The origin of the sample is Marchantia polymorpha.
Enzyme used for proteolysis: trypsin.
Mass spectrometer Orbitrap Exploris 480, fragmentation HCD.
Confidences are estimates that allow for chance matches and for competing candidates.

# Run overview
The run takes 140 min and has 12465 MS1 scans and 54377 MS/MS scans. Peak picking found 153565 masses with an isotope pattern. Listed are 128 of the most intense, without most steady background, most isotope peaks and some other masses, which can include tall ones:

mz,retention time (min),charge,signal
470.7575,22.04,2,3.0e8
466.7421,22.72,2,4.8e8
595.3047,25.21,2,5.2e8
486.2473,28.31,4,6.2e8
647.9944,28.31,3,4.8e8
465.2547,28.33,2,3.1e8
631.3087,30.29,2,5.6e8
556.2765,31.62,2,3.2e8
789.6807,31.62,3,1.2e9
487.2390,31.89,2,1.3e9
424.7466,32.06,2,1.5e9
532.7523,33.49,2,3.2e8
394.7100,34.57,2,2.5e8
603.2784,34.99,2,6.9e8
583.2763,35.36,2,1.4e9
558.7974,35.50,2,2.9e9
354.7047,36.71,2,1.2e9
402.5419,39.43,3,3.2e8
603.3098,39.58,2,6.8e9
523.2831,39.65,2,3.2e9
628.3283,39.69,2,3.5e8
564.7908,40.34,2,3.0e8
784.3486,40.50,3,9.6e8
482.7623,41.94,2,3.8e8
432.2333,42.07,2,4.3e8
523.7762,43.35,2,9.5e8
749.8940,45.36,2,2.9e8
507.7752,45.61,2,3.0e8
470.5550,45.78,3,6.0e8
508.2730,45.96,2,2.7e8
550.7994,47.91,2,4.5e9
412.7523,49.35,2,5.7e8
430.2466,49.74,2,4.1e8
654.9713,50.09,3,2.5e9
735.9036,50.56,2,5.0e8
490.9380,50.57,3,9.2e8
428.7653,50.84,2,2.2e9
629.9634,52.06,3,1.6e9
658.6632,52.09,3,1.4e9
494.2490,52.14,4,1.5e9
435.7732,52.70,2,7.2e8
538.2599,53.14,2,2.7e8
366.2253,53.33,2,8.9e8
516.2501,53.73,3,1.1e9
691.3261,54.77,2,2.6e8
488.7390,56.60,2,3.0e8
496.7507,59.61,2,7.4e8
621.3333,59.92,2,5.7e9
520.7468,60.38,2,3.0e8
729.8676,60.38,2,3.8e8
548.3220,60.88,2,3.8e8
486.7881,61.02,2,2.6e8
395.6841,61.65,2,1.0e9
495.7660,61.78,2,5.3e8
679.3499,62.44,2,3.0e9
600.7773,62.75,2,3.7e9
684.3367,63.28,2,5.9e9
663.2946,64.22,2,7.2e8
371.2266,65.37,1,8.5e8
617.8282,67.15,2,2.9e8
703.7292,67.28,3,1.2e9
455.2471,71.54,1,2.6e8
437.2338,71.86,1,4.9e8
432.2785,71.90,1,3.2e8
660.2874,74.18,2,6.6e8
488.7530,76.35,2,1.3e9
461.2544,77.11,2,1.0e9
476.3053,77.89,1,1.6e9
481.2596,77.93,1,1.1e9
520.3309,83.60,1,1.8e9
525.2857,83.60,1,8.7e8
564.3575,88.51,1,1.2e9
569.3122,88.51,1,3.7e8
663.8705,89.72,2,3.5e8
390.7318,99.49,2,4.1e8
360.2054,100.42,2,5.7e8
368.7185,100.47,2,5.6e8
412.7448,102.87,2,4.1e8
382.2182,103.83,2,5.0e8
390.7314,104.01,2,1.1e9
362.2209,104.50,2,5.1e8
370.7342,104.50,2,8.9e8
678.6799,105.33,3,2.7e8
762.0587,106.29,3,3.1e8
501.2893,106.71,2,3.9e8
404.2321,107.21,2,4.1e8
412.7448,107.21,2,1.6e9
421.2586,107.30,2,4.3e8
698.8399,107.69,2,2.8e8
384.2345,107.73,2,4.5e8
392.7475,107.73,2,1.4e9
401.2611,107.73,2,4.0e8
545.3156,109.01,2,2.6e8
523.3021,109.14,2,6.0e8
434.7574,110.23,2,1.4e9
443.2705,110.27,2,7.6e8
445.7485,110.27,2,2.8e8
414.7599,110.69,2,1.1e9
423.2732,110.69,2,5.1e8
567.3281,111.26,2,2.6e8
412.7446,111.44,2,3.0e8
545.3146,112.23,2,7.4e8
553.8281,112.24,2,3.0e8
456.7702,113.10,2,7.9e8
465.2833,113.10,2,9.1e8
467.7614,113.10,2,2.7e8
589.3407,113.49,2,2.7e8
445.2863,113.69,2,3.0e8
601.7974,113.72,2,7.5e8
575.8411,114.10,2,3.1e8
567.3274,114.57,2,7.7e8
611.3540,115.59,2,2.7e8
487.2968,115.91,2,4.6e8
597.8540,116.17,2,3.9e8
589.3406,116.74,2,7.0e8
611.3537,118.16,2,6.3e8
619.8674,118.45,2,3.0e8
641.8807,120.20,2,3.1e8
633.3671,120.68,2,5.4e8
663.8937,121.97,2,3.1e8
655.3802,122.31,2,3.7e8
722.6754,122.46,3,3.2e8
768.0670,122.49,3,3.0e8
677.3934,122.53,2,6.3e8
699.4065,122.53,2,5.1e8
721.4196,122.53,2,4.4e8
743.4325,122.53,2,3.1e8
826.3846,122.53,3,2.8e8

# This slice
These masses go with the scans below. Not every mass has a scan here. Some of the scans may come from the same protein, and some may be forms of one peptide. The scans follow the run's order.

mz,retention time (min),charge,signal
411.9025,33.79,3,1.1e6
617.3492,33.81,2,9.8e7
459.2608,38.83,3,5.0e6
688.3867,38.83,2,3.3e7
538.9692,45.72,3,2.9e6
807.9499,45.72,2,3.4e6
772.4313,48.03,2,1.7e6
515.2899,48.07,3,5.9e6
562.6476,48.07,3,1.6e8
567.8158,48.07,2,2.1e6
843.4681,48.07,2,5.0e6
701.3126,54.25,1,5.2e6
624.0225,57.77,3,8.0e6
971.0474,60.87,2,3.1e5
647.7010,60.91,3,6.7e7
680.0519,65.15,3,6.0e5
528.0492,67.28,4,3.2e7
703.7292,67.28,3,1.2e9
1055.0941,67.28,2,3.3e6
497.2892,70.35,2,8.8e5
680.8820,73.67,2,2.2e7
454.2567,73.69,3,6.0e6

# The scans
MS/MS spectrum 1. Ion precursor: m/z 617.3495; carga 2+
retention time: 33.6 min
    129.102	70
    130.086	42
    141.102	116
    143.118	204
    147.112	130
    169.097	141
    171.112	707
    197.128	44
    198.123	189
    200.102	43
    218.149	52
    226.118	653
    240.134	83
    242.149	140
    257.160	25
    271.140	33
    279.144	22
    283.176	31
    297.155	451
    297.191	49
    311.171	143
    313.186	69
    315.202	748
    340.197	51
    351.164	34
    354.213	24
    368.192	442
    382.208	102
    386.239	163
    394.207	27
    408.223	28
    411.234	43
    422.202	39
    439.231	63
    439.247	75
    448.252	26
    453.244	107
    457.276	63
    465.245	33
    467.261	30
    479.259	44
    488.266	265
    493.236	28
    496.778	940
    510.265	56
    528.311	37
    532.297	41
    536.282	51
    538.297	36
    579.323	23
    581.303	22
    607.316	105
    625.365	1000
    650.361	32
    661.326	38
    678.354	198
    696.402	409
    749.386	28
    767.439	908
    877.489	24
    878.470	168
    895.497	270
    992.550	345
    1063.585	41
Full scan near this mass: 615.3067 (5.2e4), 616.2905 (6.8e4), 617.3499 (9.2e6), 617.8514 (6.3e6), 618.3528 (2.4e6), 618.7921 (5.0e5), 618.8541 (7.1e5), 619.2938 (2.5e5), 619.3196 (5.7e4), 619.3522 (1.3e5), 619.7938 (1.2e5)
Fragment ions: 129.102 = y1-18; 130.086 = y1-17; 141.102 = internal AP-28; 143.118 = a2; 147.112 = y1; 169.097 = internal AP; 171.112 = b2; 198.123 = internal PQ-28; 200.102 = internal QA; 218.149 = y2; 226.118 = internal PQ; 240.134 = internal AAP; 242.149 = b3; 271.140 = internal QAA; 297.155 = internal APQ; 297.191 = y3-18; 311.171 = internal AAPA; 313.186 = y7^2; 315.202 = y3; 368.192 = internal AAPQ; 386.239 = y4; 408.223 = internal PAAAP; 448.252 = y10^2; 457.276 = y5; 465.245 = internal PQAAP; 467.261 = b5; 479.259 = internal PAAAPA; 488.266 = y11-17^2; 496.778 = y11^2; 528.311 = y6; 532.297 = y12^2; 536.282 = internal PQAAPA; 538.297 = b6; 625.365 = y7; 696.402 = y8; 767.439 = y9; 878.470 = y10-17; 895.497 = y10; 992.550 = y11; 1063.585 = y12
Sequence: VAAPQAAPAAAPAK
Confidence: almost certain
Other possibilities: -
Protein: Dihydrolipoamide acetyltransferase component of pyruvate dehydrogenase complex (AXG93_2190s1000, A0A176WGC8)

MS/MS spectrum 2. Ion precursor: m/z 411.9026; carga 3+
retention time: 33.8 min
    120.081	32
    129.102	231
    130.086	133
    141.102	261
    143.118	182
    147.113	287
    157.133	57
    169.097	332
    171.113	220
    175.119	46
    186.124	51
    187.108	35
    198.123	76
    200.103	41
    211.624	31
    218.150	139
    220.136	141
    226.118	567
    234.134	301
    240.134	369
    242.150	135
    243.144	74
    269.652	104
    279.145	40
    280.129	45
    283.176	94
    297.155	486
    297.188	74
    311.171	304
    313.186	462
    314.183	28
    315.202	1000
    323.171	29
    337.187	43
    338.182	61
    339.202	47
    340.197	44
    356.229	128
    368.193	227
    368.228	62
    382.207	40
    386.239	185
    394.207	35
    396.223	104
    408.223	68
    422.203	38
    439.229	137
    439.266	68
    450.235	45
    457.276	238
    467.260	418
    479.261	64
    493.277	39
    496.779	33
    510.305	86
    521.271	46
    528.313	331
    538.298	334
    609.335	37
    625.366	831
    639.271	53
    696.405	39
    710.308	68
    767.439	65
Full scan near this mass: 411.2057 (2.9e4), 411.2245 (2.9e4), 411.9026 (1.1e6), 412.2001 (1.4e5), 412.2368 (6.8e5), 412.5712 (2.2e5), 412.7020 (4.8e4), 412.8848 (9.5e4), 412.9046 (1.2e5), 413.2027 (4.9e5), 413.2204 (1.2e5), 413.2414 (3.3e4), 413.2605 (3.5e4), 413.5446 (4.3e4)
The same neutral mass as scan 1, in a different charge state and at about the same time. Shared peaks include that scan's y4, y5, y6, y7, y7^2, y8, y9 and y11^2.
Fragment ions: 129.102 = y1-18; 130.086 = y1-17; 141.102 = internal AP-28; 143.118 = a2; 147.113 = y1; 169.097 = internal AP; 171.113 = b2; 198.123 = internal PQ-28; 200.103 = internal QA; 218.150 = y2; 226.118 = internal PQ; 240.134 = internal AAP; 242.150 = b3; 297.155 = internal APQ; 311.171 = internal AAPA; 313.186 = y7^2; 315.202 = y3; 339.202 = b4; 368.193 = internal AAPQ; 368.228 = y4-18; 386.239 = y4; 408.223 = internal PAAAP; 439.266 = a5; 450.235 = b5-17; 457.276 = y5; 467.260 = b5; 479.261 = internal PAAAPA; 496.779 = y11^2; 510.305 = a6; 521.271 = b6-17; 528.313 = y6; 538.298 = b6; 609.335 = b7; 625.366 = y7; 696.405 = y8; 767.439 = y9
Sequence: VAAPQAAPAAAPAK
Confidence: almost certain
Other possibilities: -
Protein: Dihydrolipoamide acetyltransferase component of pyruvate dehydrogenase complex (AXG93_2190s1000, A0A176WGC8)

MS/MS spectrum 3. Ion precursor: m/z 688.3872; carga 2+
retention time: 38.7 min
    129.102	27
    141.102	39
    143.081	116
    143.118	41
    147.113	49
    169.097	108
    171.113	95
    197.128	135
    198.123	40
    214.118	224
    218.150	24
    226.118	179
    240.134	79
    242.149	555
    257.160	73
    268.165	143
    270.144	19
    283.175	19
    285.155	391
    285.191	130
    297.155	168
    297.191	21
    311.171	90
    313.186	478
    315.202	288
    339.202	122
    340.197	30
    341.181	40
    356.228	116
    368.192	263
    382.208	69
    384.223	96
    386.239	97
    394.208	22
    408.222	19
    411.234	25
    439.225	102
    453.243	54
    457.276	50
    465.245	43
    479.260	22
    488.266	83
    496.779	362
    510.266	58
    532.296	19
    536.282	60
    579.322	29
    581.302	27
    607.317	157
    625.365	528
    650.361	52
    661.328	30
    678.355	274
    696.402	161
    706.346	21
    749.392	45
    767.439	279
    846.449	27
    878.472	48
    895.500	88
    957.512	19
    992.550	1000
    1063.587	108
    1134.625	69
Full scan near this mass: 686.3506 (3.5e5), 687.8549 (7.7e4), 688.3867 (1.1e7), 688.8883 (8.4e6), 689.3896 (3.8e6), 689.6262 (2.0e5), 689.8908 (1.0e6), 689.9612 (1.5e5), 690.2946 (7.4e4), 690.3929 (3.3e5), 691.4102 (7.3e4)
Compared with scan 2, the neutral mass is about 142.07 Da heavier. Shared peaks include scan 2's y2, y3, y4, y5, y7, y8, y9 and y11^2. Moved by the same mass: that scan's b2 to 313.186 (b4 here), b3 to 384.223 (b5 here).
Fragment ions: 129.102 = y1-18; 141.102 = internal AP-28; 143.081 = b2; 143.118 = internal AV-28; 147.113 = y1; 169.097 = internal AP; 171.113 = internal AV; 198.123 = internal PQ-28; 214.118 = internal AAA; 218.150 = y2; 226.118 = internal PQ; 240.134 = internal AAP; 242.149 = b3; 285.191 = a4; 297.155 = internal APQ; 297.191 = y3-18; 311.171 = internal AAPA; 313.186 = b4; 315.202 = y3; 339.202 = internal VAAP; 356.228 = a5; 368.192 = internal AAPQ; 384.223 = b5; 386.239 = y4; 408.222 = internal PAAAP; 457.276 = y5; 465.245 = internal PQAAP; 479.260 = internal PAAAPA; 488.266 = y11-17^2; 496.779 = y11^2; 532.296 = y12^2; 536.282 = internal PQAAPA; 625.365 = y7; 696.402 = y8; 767.439 = y9; 878.472 = y10-17; 895.500 = y10; 992.550 = y11; 1063.587 = y12; 1134.625 = y13
Sequence: AAVAAPQAAPAAAPAK
Confidence: almost certain
Other possibilities: -
Protein: Dihydrolipoamide acetyltransferase component of pyruvate dehydrogenase complex (AXG93_2190s1000, A0A176WGC8)

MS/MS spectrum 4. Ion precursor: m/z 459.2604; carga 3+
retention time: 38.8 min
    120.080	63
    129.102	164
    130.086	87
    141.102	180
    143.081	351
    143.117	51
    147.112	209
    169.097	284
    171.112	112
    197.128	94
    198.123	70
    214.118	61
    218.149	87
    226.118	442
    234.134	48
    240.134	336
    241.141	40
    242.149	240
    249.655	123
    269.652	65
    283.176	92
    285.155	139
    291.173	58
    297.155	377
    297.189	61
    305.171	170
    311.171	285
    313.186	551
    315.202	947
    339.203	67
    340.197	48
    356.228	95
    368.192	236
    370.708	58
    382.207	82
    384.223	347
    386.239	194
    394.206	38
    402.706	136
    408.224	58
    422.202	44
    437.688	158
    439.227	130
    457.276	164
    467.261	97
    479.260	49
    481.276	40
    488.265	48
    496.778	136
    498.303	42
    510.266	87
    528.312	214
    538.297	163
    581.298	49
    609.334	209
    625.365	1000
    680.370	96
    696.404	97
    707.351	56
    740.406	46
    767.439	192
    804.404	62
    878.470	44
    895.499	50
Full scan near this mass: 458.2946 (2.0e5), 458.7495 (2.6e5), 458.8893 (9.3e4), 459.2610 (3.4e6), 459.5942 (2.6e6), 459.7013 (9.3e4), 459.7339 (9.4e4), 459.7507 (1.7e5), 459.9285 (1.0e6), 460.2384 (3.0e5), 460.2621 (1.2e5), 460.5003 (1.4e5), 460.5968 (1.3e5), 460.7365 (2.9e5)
The same neutral mass as scan 3, in a different charge state and at about the same time. The peaks in common include scan 3's y3, y4, y5, y7, y8, y9, y10 and y11^2.
Fragment ions: 129.102 = y1-18; 130.086 = y1-17; 141.102 = internal AP-28; 143.081 = b2; 143.117 = internal AV-28; 147.112 = y1; 169.097 = internal AP; 171.112 = internal AV; 198.123 = internal PQ-28; 214.118 = internal AAA; 218.149 = y2; 226.118 = internal PQ; 240.134 = internal AAP; 242.149 = b3; 297.155 = internal APQ; 311.171 = internal AAPA; 313.186 = b4; 315.202 = y3; 339.203 = internal VAAP; 356.228 = a5; 368.192 = internal AAPQ; 384.223 = b5; 386.239 = y4; 408.224 = internal PAAAP; 457.276 = y5; 479.260 = internal PAAAPA; 481.276 = b6; 488.265 = y11-17^2; 496.778 = y11^2; 528.312 = y6; 609.334 = b7; 625.365 = y7; 680.370 = b8; 696.404 = y8; 767.439 = y9; 878.470 = y10-17; 895.499 = y10
Sequence: AAVAAPQAAPAAAPAK
Confidence: almost certain
Other possibilities: -
Protein: Dihydrolipoamide acetyltransferase component of pyruvate dehydrogenase complex (AXG93_2190s1000, A0A176WGC8)

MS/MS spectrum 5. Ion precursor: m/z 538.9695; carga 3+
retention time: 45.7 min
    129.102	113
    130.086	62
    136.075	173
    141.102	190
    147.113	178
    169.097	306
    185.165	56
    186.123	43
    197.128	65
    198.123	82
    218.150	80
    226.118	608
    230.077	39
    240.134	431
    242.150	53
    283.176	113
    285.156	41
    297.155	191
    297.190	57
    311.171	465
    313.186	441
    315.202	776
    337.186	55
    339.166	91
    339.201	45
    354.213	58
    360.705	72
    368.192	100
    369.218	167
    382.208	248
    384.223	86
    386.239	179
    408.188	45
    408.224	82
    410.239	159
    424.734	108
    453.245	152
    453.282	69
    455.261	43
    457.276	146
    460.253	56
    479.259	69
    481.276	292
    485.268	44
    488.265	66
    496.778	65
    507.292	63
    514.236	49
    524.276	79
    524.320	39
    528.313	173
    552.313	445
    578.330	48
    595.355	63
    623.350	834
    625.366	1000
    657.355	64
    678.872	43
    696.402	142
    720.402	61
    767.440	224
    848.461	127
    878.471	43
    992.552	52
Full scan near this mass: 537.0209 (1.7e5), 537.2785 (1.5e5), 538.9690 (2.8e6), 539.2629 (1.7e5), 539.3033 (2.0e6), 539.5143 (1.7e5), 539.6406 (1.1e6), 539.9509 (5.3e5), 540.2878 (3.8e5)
Against scan 3, the neutral mass is about 239.13 Da heavier. The peaks in common include scan 3's y3, y4, y5, y7, y8, y9, y11 and y11^2. Moved by the same mass: scan 3's b2 to 382.208 (b5 here), b3 to 481.276 (b6 here), b4 to 552.313 (b7 here), b5 to 623.350 (b8 here).
Fragment ions: 129.102 = y1-18; 130.086 = y1-17; 141.102 = a2; 147.113 = y1; 169.097 = b2; 198.123 = internal PQ-28; 218.150 = y2; 226.118 = internal PQ; 240.134 = b3; 242.150 = internal AAV; 283.176 = a4; 297.155 = internal APQ; 297.190 = y3-18; 311.171 = b4; 313.186 = y7^2; 315.202 = y3; 339.201 = internal VAAP; 354.213 = a5; 368.192 = internal AAPQ; 382.208 = b5; 384.223 = y9^2; 386.239 = y4; 408.224 = internal PAAAP; 410.239 = internal PAAAV; 453.282 = a6; 457.276 = y5; 479.259 = internal PAAAPA; 481.276 = b6; 488.265 = y11-17^2; 496.778 = y11^2; 524.320 = a7; 528.313 = y6; 552.313 = b7; 595.355 = a8; 623.350 = b8; 625.366 = y7; 696.402 = y8; 720.402 = b9; 767.440 = y9; 848.461 = b10; 878.471 = y10-17; 992.552 = y11
Sequence: APAAAVAAPQAAPAAAPAK
Confidence: almost certain
Other possibilities: -
Protein: Dihydrolipoamide acetyltransferase component of pyruvate dehydrogenase complex (AXG93_2190s1000, A0A176WGC8)

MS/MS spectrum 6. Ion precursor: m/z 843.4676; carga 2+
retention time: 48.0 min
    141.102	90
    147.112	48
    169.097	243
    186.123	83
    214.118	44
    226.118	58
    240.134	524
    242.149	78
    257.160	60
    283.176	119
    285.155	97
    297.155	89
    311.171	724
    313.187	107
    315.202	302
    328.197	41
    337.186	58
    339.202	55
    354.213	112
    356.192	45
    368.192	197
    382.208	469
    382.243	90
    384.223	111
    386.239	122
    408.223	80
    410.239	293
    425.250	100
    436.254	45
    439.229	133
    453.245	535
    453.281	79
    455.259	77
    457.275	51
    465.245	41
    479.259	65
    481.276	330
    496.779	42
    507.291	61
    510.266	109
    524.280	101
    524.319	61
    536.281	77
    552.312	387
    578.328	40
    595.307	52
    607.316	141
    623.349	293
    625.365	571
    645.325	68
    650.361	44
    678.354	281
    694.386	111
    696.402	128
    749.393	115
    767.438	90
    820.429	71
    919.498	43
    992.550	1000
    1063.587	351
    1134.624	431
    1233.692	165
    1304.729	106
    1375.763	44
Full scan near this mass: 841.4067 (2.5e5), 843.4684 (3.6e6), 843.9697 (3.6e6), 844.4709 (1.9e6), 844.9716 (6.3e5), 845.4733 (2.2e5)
Relative to scan 5, the neutral mass is about 71.03 Da heavier. The peaks in common include scan 5's y3, y4, y5, y7, y8, y9, y11 and y11^2. Shifted by that mass: that scan's b2 to 240.134 (b3 here), b3 to 311.171 (b4 here), b4 to 382.208 (b5 here), b5 to 453.245 (b6 here), b6 to 552.312 (b7 here).
Fragment ions: 141.102 = internal AP-28; 147.112 = y1; 169.097 = internal AP; 214.118 = internal AAA; 226.118 = internal PQ; 240.134 = b3; 242.149 = internal AAV; 283.176 = a4; 297.155 = internal APQ; 311.171 = b4; 313.187 = internal AAAV; 315.202 = y3; 339.202 = internal VAAP; 354.213 = a5; 368.192 = internal AAPQ; 382.208 = b5; 386.239 = y4; 408.223 = internal PAAAP; 410.239 = internal PAAAV; 425.250 = a6; 453.245 = b6; 457.275 = y5; 465.245 = internal PQAAP; 479.259 = internal PAAAPA; 481.276 = internal PAAAVA; 496.779 = y11^2; 524.319 = a7; 536.281 = internal PQAAPA; 552.312 = b7; 623.349 = b8; 625.365 = y7; 694.386 = b9; 696.402 = y8; 767.438 = y9; 919.498 = b11; 992.550 = y11; 1063.587 = y12; 1134.624 = y13; 1233.692 = y14; 1304.729 = y15; 1375.763 = y16
Sequence: AAPAAAVAAPQAAPAAAPAK
Confidence: almost certain
Other possibilities: -
Protein: Dihydrolipoamide acetyltransferase component of pyruvate dehydrogenase complex (AXG93_2190s1000, A0A176WGC8)

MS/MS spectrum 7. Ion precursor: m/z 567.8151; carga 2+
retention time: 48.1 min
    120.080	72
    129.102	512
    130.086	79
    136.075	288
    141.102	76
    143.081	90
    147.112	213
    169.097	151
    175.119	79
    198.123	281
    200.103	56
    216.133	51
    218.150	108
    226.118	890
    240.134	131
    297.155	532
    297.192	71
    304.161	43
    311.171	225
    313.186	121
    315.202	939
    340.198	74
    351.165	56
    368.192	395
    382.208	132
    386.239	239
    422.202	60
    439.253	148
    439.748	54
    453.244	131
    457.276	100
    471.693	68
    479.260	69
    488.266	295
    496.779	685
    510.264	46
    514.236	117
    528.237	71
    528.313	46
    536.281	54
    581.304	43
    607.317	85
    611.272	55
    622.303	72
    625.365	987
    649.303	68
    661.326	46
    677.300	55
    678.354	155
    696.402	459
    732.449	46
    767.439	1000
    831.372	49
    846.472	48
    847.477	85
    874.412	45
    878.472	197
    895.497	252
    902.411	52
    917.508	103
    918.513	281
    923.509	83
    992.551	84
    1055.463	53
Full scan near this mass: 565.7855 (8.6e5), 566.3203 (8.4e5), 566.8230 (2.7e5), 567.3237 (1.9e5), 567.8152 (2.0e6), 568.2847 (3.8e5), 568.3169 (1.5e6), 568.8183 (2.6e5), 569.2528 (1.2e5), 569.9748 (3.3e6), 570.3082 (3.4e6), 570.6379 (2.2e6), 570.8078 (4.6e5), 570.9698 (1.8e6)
Relative to scan 1, this peptide measures about 99.07 Da lighter. The peaks in common include that scan's y6, y7, y7^2, y8, y9, y10, y11 and y11^2. Moved by the same mass: that scan's b3 to 143.081 (b2 here), b5 to 368.192 (b4 here).
Fragment ions: 129.102 = y1-18; 130.086 = y1-17; 141.102 = internal AP-28; 143.081 = b2; 147.112 = y1; 169.097 = internal AP; 198.123 = internal PQ-28; 200.103 = internal QA; 218.150 = y2; 226.118 = internal PQ; 240.134 = b3; 297.155 = internal APQ; 297.192 = y3-18; 311.171 = internal AAPA; 313.186 = y7^2; 315.202 = y3; 340.198 = a4; 351.165 = b4-17; 368.192 = b4; 386.239 = y4; 422.202 = b5-17; 457.276 = y5; 479.260 = internal PAAAPA; 488.266 = y11-17^2; 496.779 = y11^2; 510.264 = b6; 528.313 = y6; 536.281 = internal PQAAPA; 607.317 = b7; 625.365 = y7; 661.326 = b8-17; 678.354 = b8; 696.402 = y8; 767.439 = y9; 878.472 = y10-17; 895.497 = y10; 992.551 = y11
Sequence: AAPQAAPAAAPAK
Confidence: almost certain
Other possibilities: -
Protein: Dihydrolipoamide acetyltransferase component of pyruvate dehydrogenase complex (AXG93_2190s1000, A0A176WGC8)

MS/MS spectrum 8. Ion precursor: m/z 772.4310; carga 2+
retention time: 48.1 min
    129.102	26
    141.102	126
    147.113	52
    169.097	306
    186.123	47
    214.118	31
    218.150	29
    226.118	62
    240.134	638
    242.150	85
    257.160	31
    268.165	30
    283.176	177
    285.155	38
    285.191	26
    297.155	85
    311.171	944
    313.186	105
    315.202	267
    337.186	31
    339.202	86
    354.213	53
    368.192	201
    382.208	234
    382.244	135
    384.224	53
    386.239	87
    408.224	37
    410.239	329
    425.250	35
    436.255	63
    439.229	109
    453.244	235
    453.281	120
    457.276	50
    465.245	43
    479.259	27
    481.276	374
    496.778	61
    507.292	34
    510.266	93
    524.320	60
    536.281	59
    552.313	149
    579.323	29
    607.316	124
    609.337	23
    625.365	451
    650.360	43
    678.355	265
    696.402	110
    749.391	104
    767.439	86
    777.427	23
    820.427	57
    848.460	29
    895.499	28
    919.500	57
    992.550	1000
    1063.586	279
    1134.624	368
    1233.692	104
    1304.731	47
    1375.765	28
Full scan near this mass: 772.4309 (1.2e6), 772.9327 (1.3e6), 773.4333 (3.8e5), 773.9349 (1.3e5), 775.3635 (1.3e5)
Against scan 5, this peptide measures about 71.04 Da lighter. Recurring here: that scan's y4, y5, y7, y8, y9, y9^2, y11 and y11^2. Moved by the same mass: that scan's b3 to 169.097 (b2 here), b4 to 240.134 (b3 here), b5 to 311.171 (b4 here), b6 to 410.239 (b5 here), b7 to 481.276 (b6 here).
Fragment ions: 129.102 = y1-18; 141.102 = a2; 147.113 = y1; 169.097 = b2; 214.118 = internal AAA; 218.150 = y2; 226.118 = internal PQ; 240.134 = b3; 242.150 = internal AAV; 283.176 = a4; 297.155 = internal APQ; 311.171 = b4; 313.186 = internal AAAV; 315.202 = y3; 339.202 = internal VAAP; 368.192 = internal AAPQ; 382.244 = a5; 384.224 = y9^2; 386.239 = y4; 408.224 = internal PAAAP; 410.239 = b5; 453.281 = a6; 457.276 = y5; 465.245 = internal PQAAP; 479.259 = internal PAAAPA; 481.276 = b6; 496.778 = y11^2; 524.320 = a7; 536.281 = internal PQAAPA; 552.313 = b7; 625.365 = y7; 696.402 = y8; 767.439 = y9; 777.427 = b9; 848.460 = b10; 895.499 = y10; 919.500 = b11; 992.550 = y11; 1063.586 = y12; 1134.624 = y13; 1233.692 = y14; 1304.731 = y15; 1375.765 = y16
Sequence: PAAAVAAPQAAPAAAPAK
Confidence: almost certain
Other possibilities: -
Protein: Dihydrolipoamide acetyltransferase component of pyruvate dehydrogenase complex (AXG93_2190s1000, A0A176WGC8)

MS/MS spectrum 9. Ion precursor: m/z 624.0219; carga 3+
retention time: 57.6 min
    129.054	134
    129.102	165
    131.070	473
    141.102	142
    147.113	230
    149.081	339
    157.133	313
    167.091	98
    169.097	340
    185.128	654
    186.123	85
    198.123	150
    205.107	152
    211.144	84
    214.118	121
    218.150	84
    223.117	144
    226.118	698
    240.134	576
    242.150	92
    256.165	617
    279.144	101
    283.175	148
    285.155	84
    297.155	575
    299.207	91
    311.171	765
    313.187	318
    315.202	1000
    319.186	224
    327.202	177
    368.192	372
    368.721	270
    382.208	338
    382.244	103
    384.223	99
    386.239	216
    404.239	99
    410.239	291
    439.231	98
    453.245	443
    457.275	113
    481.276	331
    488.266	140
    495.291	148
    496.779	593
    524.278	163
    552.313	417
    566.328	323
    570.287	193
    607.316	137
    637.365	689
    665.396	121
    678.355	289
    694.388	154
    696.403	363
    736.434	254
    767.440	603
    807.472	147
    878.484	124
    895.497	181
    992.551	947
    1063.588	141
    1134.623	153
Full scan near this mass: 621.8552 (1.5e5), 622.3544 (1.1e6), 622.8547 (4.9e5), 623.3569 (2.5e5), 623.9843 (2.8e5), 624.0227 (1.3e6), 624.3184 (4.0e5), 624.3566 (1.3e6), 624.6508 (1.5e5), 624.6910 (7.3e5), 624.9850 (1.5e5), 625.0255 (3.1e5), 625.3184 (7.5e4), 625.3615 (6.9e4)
Relative to scan 6, this peptide measures about 184.12 Da heavier. Shared peaks include scan 6's y4, y5, y8, y9, y11, y11^2, y12 and y13. Shifted by that mass: that scan's b4 to 495.291 (b6 here), b5 to 566.328 (b7 here), b6 to 637.365 (b8 here), b7 to 736.434 (b9 here), b8 to 807.472 (b10 here).
Fragment ions: 129.102 = y1-18; 141.102 = internal AP-28; 147.113 = y1; 157.133 = a2; 169.097 = internal AP; 185.128 = b2; 198.123 = internal PQ-28; 214.118 = internal AAA; 218.150 = y2; 226.118 = internal PQ; 240.134 = internal AAP; 242.150 = internal AAV; 256.165 = b3; 297.155 = internal APQ; 299.207 = a4; 311.171 = internal AAAP; 313.187 = y7^2; 315.202 = y3; 327.202 = b4; 368.192 = internal AAPQ; 384.223 = y9^2; 386.239 = y4; 410.239 = internal PAAAV; 457.275 = y5; 481.276 = internal PAAAVA; 488.266 = y11-17^2; 495.291 = b6; 496.779 = y11^2; 566.328 = b7; 637.365 = b8; 696.403 = y8; 736.434 = b9; 767.440 = y9; 807.472 = b10; 895.497 = y10; 992.551 = y11; 1063.588 = y12; 1134.623 = y13
Sequence: IAAAPAAAVAAPQAAPAAAPAK
Confidence: almost certain
Other possibilities: -
Protein: Dihydrolipoamide acetyltransferase component of pyruvate dehydrogenase complex (AXG93_2190s1000, A0A176WGC8)

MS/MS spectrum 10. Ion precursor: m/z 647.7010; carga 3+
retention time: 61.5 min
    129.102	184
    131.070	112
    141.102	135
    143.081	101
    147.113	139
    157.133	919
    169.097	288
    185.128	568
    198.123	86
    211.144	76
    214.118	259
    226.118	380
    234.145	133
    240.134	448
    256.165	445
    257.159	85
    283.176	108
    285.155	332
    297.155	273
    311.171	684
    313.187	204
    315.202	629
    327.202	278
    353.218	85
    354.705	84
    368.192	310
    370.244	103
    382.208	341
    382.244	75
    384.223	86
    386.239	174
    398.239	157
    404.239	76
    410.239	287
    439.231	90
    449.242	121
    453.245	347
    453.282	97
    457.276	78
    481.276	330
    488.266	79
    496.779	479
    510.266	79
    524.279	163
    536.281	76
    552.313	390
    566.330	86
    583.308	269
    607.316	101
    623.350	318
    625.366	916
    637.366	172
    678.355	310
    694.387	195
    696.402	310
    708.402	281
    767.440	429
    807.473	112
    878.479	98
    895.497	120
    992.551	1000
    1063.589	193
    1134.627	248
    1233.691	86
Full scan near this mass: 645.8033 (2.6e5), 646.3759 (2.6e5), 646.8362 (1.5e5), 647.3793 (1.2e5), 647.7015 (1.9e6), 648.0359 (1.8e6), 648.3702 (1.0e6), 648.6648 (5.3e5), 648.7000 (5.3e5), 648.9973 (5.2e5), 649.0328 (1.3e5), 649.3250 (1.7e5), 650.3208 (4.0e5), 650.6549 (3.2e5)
Relative to scan 9, this peptide measures about 71.04 Da heavier. The peaks in common include scan 9's y8, y9, y9^2, y10, y11, y11^2, y12 and y13. Shifted by that mass: scan 9's b2 to 256.165 (b3 here), b3 to 327.202 (b4 here), b4 to 398.239 (b5 here), b6 to 566.330 (b7 here), b7 to 637.366 (b8 here).
Fragment ions: 129.102 = y1-18; 141.102 = internal AP-28; 143.081 = internal AA; 147.113 = y1; 157.133 = a2; 169.097 = internal AP; 185.128 = b2; 198.123 = internal PQ-28; 214.118 = internal AAA; 226.118 = internal PQ; 240.134 = internal AAP; 256.165 = b3; 297.155 = internal APQ; 311.171 = internal AAAP; 313.187 = y7^2; 315.202 = y3; 327.202 = b4; 368.192 = internal AAPQ; 370.244 = a5; 384.223 = y9^2; 386.239 = y4; 398.239 = b5; 410.239 = internal PAAAV; 457.276 = y5; 481.276 = internal PAAAVA; 488.266 = y11-17^2; 496.779 = y11^2; 536.281 = internal PQAAPA; 566.330 = b7; 625.366 = y7; 637.366 = b8; 696.402 = y8; 708.402 = b9; 767.440 = y9; 807.473 = b10; 878.479 = y10-17; 895.497 = y10; 992.551 = y11; 1063.589 = y12; 1134.627 = y13; 1233.691 = y14
Sequence: AIAAAPAAAVAAPQAAPAAAPAK
Confidence: almost certain
Other possibilities: -
Protein: Dihydrolipoamide acetyltransferase component of pyruvate dehydrogenase complex (AXG93_2190s1000, A0A176WGC8)

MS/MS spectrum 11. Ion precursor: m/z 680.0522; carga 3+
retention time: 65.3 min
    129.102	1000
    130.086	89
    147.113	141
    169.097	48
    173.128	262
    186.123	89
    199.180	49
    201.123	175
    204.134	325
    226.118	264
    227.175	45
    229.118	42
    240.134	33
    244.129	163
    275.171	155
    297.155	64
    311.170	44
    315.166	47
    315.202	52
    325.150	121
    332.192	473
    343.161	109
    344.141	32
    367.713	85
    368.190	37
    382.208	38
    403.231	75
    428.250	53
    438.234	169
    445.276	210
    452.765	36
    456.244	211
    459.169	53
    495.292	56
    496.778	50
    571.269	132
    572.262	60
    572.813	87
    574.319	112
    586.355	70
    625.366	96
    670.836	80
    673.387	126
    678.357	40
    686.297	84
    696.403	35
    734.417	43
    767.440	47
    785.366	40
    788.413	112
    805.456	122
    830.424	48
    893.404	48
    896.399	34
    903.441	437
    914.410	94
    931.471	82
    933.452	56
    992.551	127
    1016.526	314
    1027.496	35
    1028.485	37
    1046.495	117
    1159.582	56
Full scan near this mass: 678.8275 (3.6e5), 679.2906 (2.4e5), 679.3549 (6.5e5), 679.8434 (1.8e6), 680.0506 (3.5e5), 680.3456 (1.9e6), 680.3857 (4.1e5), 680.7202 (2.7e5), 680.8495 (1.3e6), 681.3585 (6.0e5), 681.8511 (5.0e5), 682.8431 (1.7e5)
Against scan 10, the neutral mass is about 97.05 Da heavier. Recurring here: that scan's y1, y3, y7, y8, y9, y11 and y11^2. Shifted by that mass: scan 10's b5 to 495.292 (b6 here), b8 to 734.417 (b9 here), b9 to 805.456 (b10 here).
Fragment ions: 129.102 = y1-18; 130.086 = y1-17; 147.113 = y1; 169.097 = b2; 201.123 = y2-17; 315.202 = y3; 495.292 = b6; 496.778 = y11^2; 625.366 = y7; 696.403 = y8; 734.417 = b9; 767.440 = y9; 805.456 = b10; 992.551 = y11
Sequence: PAIAAAPAAAVAAPQAAPAAAPAK
Confidence: highly likely
Other possibilities: -
Protein: Dihydrolipoamide acetyltransferase component of pyruvate dehydrogenase complex (AXG93_2190s1000, A0A176WGC8)

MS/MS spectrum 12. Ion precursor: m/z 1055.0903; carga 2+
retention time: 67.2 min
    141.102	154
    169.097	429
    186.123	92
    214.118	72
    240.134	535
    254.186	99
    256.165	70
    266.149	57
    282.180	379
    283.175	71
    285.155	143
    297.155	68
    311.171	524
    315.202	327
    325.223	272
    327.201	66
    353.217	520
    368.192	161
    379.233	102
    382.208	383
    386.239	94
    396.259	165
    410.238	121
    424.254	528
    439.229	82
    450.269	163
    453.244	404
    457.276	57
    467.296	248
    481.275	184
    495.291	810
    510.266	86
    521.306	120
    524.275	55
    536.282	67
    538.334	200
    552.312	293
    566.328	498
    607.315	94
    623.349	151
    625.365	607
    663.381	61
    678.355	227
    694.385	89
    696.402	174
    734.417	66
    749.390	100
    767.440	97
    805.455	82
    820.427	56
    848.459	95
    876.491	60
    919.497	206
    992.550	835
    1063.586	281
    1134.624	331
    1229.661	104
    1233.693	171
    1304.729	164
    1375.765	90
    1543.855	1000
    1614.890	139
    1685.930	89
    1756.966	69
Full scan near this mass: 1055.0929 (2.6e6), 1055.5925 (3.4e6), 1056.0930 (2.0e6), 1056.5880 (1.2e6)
Relative to scan 11, the neutral mass is about 71.03 Da heavier. Shared peaks include scan 11's y3, y7, y8, y9 and y11. Shifted by that mass: that scan's b2 to 240.134 (b3 here), b6 to 566.328 (b7 here), b9 to 805.455 (b10 here), b10 to 876.491 (b11 here).
Fragment ions: 141.102 = a2; 169.097 = b2; 214.118 = internal AAA; 240.134 = b3; 256.165 = internal AIA; 282.180 = internal PAI; 297.155 = internal APQ; 311.171 = internal AAAP; 315.202 = y3; 325.223 = a4; 327.201 = internal AIAA; 353.217 = b4; 368.192 = internal AAPQ; 386.239 = y4; 396.259 = a5; 410.238 = internal PAAAV; 424.254 = b5; 457.276 = y5; 467.296 = a6; 481.275 = internal PAAAVA; 495.291 = b6; 536.282 = internal PQAAPA; 538.334 = a7; 566.328 = b7; 625.365 = y7; 663.381 = b8; 696.402 = y8; 734.417 = b9; 767.440 = y9; 805.455 = b10; 876.491 = b11; 992.550 = y11; 1063.586 = y12; 1134.624 = y13; 1233.693 = y14; 1304.729 = y15; 1375.765 = y16; 1543.855 = y18; 1614.890 = y19; 1685.930 = y20; 1756.966 = y21
Sequence: APAIAAAPAAAVAAPQAAPAAAPAK
Confidence: almost certain
Other possibilities: -
Protein: Dihydrolipoamide acetyltransferase component of pyruvate dehydrogenase complex (AXG93_2190s1000, A0A176WGC8)

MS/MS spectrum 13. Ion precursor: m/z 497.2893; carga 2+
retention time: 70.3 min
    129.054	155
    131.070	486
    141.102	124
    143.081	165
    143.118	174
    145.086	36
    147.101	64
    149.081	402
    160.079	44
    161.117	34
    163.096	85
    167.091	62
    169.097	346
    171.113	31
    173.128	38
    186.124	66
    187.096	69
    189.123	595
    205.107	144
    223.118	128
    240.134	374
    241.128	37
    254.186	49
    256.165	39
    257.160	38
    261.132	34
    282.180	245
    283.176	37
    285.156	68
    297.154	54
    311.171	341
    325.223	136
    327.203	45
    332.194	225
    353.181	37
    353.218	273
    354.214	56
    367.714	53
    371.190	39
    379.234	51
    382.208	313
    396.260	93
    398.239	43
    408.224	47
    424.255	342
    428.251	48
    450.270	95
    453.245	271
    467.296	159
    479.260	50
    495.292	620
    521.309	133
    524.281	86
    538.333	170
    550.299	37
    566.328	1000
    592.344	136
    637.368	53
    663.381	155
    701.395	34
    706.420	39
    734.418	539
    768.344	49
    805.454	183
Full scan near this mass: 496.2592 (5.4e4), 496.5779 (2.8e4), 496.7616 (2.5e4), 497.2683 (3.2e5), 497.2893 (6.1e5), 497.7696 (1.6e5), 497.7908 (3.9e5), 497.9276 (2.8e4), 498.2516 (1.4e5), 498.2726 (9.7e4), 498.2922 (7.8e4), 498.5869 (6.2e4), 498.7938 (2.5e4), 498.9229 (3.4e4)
Compared with scan 12, this peptide measures about 1115.60 Da lighter. Recurring here: scan 12's b3, b4, b5, b6, b7, b8, b9 and b10. Shifted by that mass: that scan's y15 to 189.123 (y2 here), y18 to 428.251 (y5 here).
Fragment ions: 141.102 = a2; 143.081 = internal AA; 169.097 = b2; 171.113 = y2-18; 189.123 = y2; 240.134 = b3; 256.165 = internal AIA; 282.180 = internal PAI; 311.171 = internal AAAP; 325.223 = a4; 327.203 = internal AIAA; 353.218 = b4; 396.260 = a5; 424.255 = b5; 428.251 = y5; 467.296 = a6; 495.292 = b6; 538.333 = a7; 566.328 = b7; 663.381 = b8; 706.420 = a9; 734.418 = b9; 805.454 = b10
Sequence: APAIAAAPAAAV
Confidence: almost certain
Other possibilities: -
Protein: Dihydrolipoamide acetyltransferase component of pyruvate dehydrogenase complex (AXG93_2190s1000, A0A176WGC8)

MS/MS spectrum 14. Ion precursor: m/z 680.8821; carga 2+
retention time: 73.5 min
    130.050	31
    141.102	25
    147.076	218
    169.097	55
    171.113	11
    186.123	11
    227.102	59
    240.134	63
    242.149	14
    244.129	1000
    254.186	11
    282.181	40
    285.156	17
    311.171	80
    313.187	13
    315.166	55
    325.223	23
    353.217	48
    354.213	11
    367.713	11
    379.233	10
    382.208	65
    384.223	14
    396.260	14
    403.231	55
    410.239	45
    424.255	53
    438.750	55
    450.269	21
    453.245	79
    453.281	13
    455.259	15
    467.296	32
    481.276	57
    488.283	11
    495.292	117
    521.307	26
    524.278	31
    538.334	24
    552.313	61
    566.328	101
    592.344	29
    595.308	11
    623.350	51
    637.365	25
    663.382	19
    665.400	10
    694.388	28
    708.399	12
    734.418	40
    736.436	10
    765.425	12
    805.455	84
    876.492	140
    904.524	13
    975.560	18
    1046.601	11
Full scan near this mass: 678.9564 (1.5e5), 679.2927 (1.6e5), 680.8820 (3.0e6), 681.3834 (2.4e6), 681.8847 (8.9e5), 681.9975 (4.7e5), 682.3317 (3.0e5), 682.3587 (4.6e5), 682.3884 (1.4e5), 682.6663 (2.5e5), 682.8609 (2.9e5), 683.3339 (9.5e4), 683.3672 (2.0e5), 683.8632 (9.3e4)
Compared with scan 13, the neutral mass is about 367.19 Da heavier. The peaks in common include that scan's b3, b4, b5, b6, b7, b8, b9 and b10.
Fragment ions: 130.050 = y1-17; 141.102 = a2; 147.076 = y1; 169.097 = b2; 171.113 = internal AV; 227.102 = y2-17; 240.134 = b3; 242.149 = internal AAV; 244.129 = y2; 282.181 = internal PAI; 311.171 = internal AAAP; 313.187 = internal AAAV; 315.166 = y3; 325.223 = a4; 353.217 = b4; 396.260 = a5; 410.239 = internal PAAAV; 424.255 = b5; 467.296 = a6; 481.276 = internal PAAAVA; 495.292 = b6; 538.334 = a7; 566.328 = b7; 663.382 = b8; 734.418 = b9; 805.455 = b10; 876.492 = b11; 975.560 = b12; 1046.601 = b13
Sequence: APAIAAAPAAAVAAPQ
Confidence: almost certain
Other possibilities: -
Protein: Dihydrolipoamide acetyltransferase component of pyruvate dehydrogenase complex (AXG93_2190s1000, A0A176WGC8)

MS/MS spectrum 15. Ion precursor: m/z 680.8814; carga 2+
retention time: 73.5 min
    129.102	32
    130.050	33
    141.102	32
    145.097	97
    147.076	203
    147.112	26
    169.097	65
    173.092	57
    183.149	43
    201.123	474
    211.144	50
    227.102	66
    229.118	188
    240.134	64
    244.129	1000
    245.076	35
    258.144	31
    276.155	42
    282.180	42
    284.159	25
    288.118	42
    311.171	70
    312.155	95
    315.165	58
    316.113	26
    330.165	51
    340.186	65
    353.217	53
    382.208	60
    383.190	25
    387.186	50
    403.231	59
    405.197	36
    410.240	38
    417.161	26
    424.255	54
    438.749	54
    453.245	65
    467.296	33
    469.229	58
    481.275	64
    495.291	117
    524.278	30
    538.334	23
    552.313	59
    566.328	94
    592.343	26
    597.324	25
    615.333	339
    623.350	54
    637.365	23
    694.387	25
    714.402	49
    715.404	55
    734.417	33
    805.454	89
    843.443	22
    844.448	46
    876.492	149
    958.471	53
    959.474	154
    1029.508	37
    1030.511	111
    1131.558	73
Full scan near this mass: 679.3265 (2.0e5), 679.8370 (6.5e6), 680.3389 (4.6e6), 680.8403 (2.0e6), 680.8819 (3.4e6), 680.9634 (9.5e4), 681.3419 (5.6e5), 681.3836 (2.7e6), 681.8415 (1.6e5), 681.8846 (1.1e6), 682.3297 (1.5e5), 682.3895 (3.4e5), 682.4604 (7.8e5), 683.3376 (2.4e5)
Same precursor as scan 14 and at about the same time. Recurring here: that scan's b6, b7, b9, b10, b11, y1, y2 and y3.
Fragment ions: 130.050 = y1-17; 141.102 = a2; 147.076 = y1; 169.097 = b2; 227.102 = y2-17; 240.134 = b3; 244.129 = y2; 282.180 = internal PAI; 311.171 = internal AAAP; 315.165 = y3; 353.217 = b4; 410.240 = internal PAAAV; 424.255 = b5; 467.296 = a6; 481.275 = internal PAAAVA; 495.291 = b6; 538.334 = a7; 566.328 = b7; 734.417 = b9; 805.454 = b10; 876.492 = b11
Sequence: APAIAAAPAAAVAAPQ
Confidence: almost certain
Other possibilities: -
Protein: Dihydrolipoamide acetyltransferase component of pyruvate dehydrogenase complex (AXG93_2190s1000, A0A176WGC8)

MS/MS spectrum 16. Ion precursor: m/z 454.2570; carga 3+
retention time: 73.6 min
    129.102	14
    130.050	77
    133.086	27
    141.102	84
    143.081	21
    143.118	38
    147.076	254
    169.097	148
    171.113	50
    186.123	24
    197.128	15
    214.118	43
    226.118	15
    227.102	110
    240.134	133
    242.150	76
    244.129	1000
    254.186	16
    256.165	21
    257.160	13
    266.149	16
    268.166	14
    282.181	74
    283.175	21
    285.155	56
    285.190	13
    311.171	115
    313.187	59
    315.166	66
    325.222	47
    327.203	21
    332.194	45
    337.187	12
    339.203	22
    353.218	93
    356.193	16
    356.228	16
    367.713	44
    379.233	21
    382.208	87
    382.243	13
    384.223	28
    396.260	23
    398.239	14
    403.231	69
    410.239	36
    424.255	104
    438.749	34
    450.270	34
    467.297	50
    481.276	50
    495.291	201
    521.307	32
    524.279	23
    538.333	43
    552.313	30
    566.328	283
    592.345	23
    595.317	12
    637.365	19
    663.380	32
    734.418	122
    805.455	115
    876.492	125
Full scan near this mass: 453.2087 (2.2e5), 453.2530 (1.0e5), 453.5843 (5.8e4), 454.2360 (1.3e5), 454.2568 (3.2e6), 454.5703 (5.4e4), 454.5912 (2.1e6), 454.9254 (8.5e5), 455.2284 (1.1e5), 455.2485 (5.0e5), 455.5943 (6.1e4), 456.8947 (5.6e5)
The same neutral mass as scan 14, in a different charge state and at about the same time. The peaks in common include scan 14's b7, b8, b9, b10, b11, y1, y2 and y3.
Fragment ions: 130.050 = y1-17; 141.102 = a2; 143.081 = internal AA; 143.118 = internal AV-28; 147.076 = y1; 169.097 = b2; 171.113 = internal AV; 214.118 = internal AAA; 226.118 = y2-18; 227.102 = y2-17; 240.134 = b3; 242.150 = internal AAV; 244.129 = y2; 256.165 = internal AIA; 282.181 = internal PAI; 311.171 = internal AAAP; 313.187 = internal AAAV; 315.166 = y3; 325.222 = a4; 327.203 = internal AIAA; 339.203 = internal VAAP; 353.218 = b4; 396.260 = a5; 410.239 = internal PAAAV; 424.255 = b5; 467.297 = a6; 481.276 = internal PAAAVA; 495.291 = b6; 538.333 = a7; 566.328 = b7; 663.380 = b8; 734.418 = b9; 805.455 = b10; 876.492 = b11
Sequence: APAIAAAPAAAVAAPQ
Confidence: almost certain
Other possibilities: -
Protein: Dihydrolipoamide acetyltransferase component of pyruvate dehydrogenase complex (AXG93_2190s1000, A0A176WGC8)

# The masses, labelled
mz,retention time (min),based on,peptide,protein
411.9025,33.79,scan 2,VAAPQAAPAAAPAK,Dihydrolipoamide acetyltransferase component of pyruvate dehydrogenase complex (A0A176WGC8)
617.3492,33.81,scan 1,VAAPQAAPAAAPAK,Dihydrolipoamide acetyltransferase component of pyruvate dehydrogenase complex (A0A176WGC8)
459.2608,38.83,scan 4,AAVAAPQAAPAAAPAK,Dihydrolipoamide acetyltransferase component of pyruvate dehydrogenase complex (A0A176WGC8)
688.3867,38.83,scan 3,AAVAAPQAAPAAAPAK,Dihydrolipoamide acetyltransferase component of pyruvate dehydrogenase complex (A0A176WGC8)
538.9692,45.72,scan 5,APAAAVAAPQAAPAAAPAK,Dihydrolipoamide acetyltransferase component of pyruvate dehydrogenase complex (A0A176WGC8)
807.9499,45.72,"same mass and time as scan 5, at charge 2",APAAAVAAPQAAPAAAPAK,Dihydrolipoamide acetyltransferase component of pyruvate dehydrogenase complex (A0A176WGC8)
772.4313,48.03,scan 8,PAAAVAAPQAAPAAAPAK,Dihydrolipoamide acetyltransferase component of pyruvate dehydrogenase complex (A0A176WGC8)
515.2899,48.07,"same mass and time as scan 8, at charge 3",PAAAVAAPQAAPAAAPAK,Dihydrolipoamide acetyltransferase component of pyruvate dehydrogenase complex (A0A176WGC8)
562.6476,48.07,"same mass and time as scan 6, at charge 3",AAPAAAVAAPQAAPAAAPAK,Dihydrolipoamide acetyltransferase component of pyruvate dehydrogenase complex (A0A176WGC8)
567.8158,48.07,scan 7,AAPQAAPAAAPAK,Dihydrolipoamide acetyltransferase component of pyruvate dehydrogenase complex (A0A176WGC8)
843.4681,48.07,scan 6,AAPAAAVAAPQAAPAAAPAK,Dihydrolipoamide acetyltransferase component of pyruvate dehydrogenase complex (A0A176WGC8)
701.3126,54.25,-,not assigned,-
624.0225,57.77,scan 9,IAAAPAAAVAAPQAAPAAAPAK,Dihydrolipoamide acetyltransferase component of pyruvate dehydrogenase complex (A0A176WGC8)
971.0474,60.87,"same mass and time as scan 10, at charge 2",AIAAAPAAAVAAPQAAPAAAPAK,Dihydrolipoamide acetyltransferase component of pyruvate dehydrogenase complex (A0A176WGC8)
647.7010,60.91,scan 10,AIAAAPAAAVAAPQAAPAAAPAK,Dihydrolipoamide acetyltransferase component of pyruvate dehydrogenase complex (A0A176WGC8)
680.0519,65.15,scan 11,PAIAAAPAAAVAAPQAAPAAAPAK,Dihydrolipoamide acetyltransferase component of pyruvate dehydrogenase complex (A0A176WGC8)
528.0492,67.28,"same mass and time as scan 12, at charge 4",APAIAAAPAAAVAAPQAAPAAAPAK,Dihydrolipoamide acetyltransferase component of pyruvate dehydrogenase complex (A0A176WGC8)
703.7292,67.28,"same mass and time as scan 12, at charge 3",APAIAAAPAAAVAAPQAAPAAAPAK,Dihydrolipoamide acetyltransferase component of pyruvate dehydrogenase complex (A0A176WGC8)
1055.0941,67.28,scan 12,APAIAAAPAAAVAAPQAAPAAAPAK,Dihydrolipoamide acetyltransferase component of pyruvate dehydrogenase complex (A0A176WGC8)
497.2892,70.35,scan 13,APAIAAAPAAAV,Dihydrolipoamide acetyltransferase component of pyruvate dehydrogenase complex (A0A176WGC8)
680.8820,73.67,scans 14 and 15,APAIAAAPAAAVAAPQ,Dihydrolipoamide acetyltransferase component of pyruvate dehydrogenase complex (A0A176WGC8)
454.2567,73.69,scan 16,APAIAAAPAAAVAAPQ,Dihydrolipoamide acetyltransferase component of pyruvate dehydrogenase complex (A0A176WGC8)

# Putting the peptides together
- Scans 1, 2, 3, 4, 5, 6, 7, 8, 9, 10, 11, 12, 13, 14, 15 and 16: 12 peptides of Dihydrolipoamide acetyltransferase component of pyruvate dehydrogenase complex (AXG93_2190s1000, A0A176WGC8). These scans cover residues 255-279 of its 514 residues.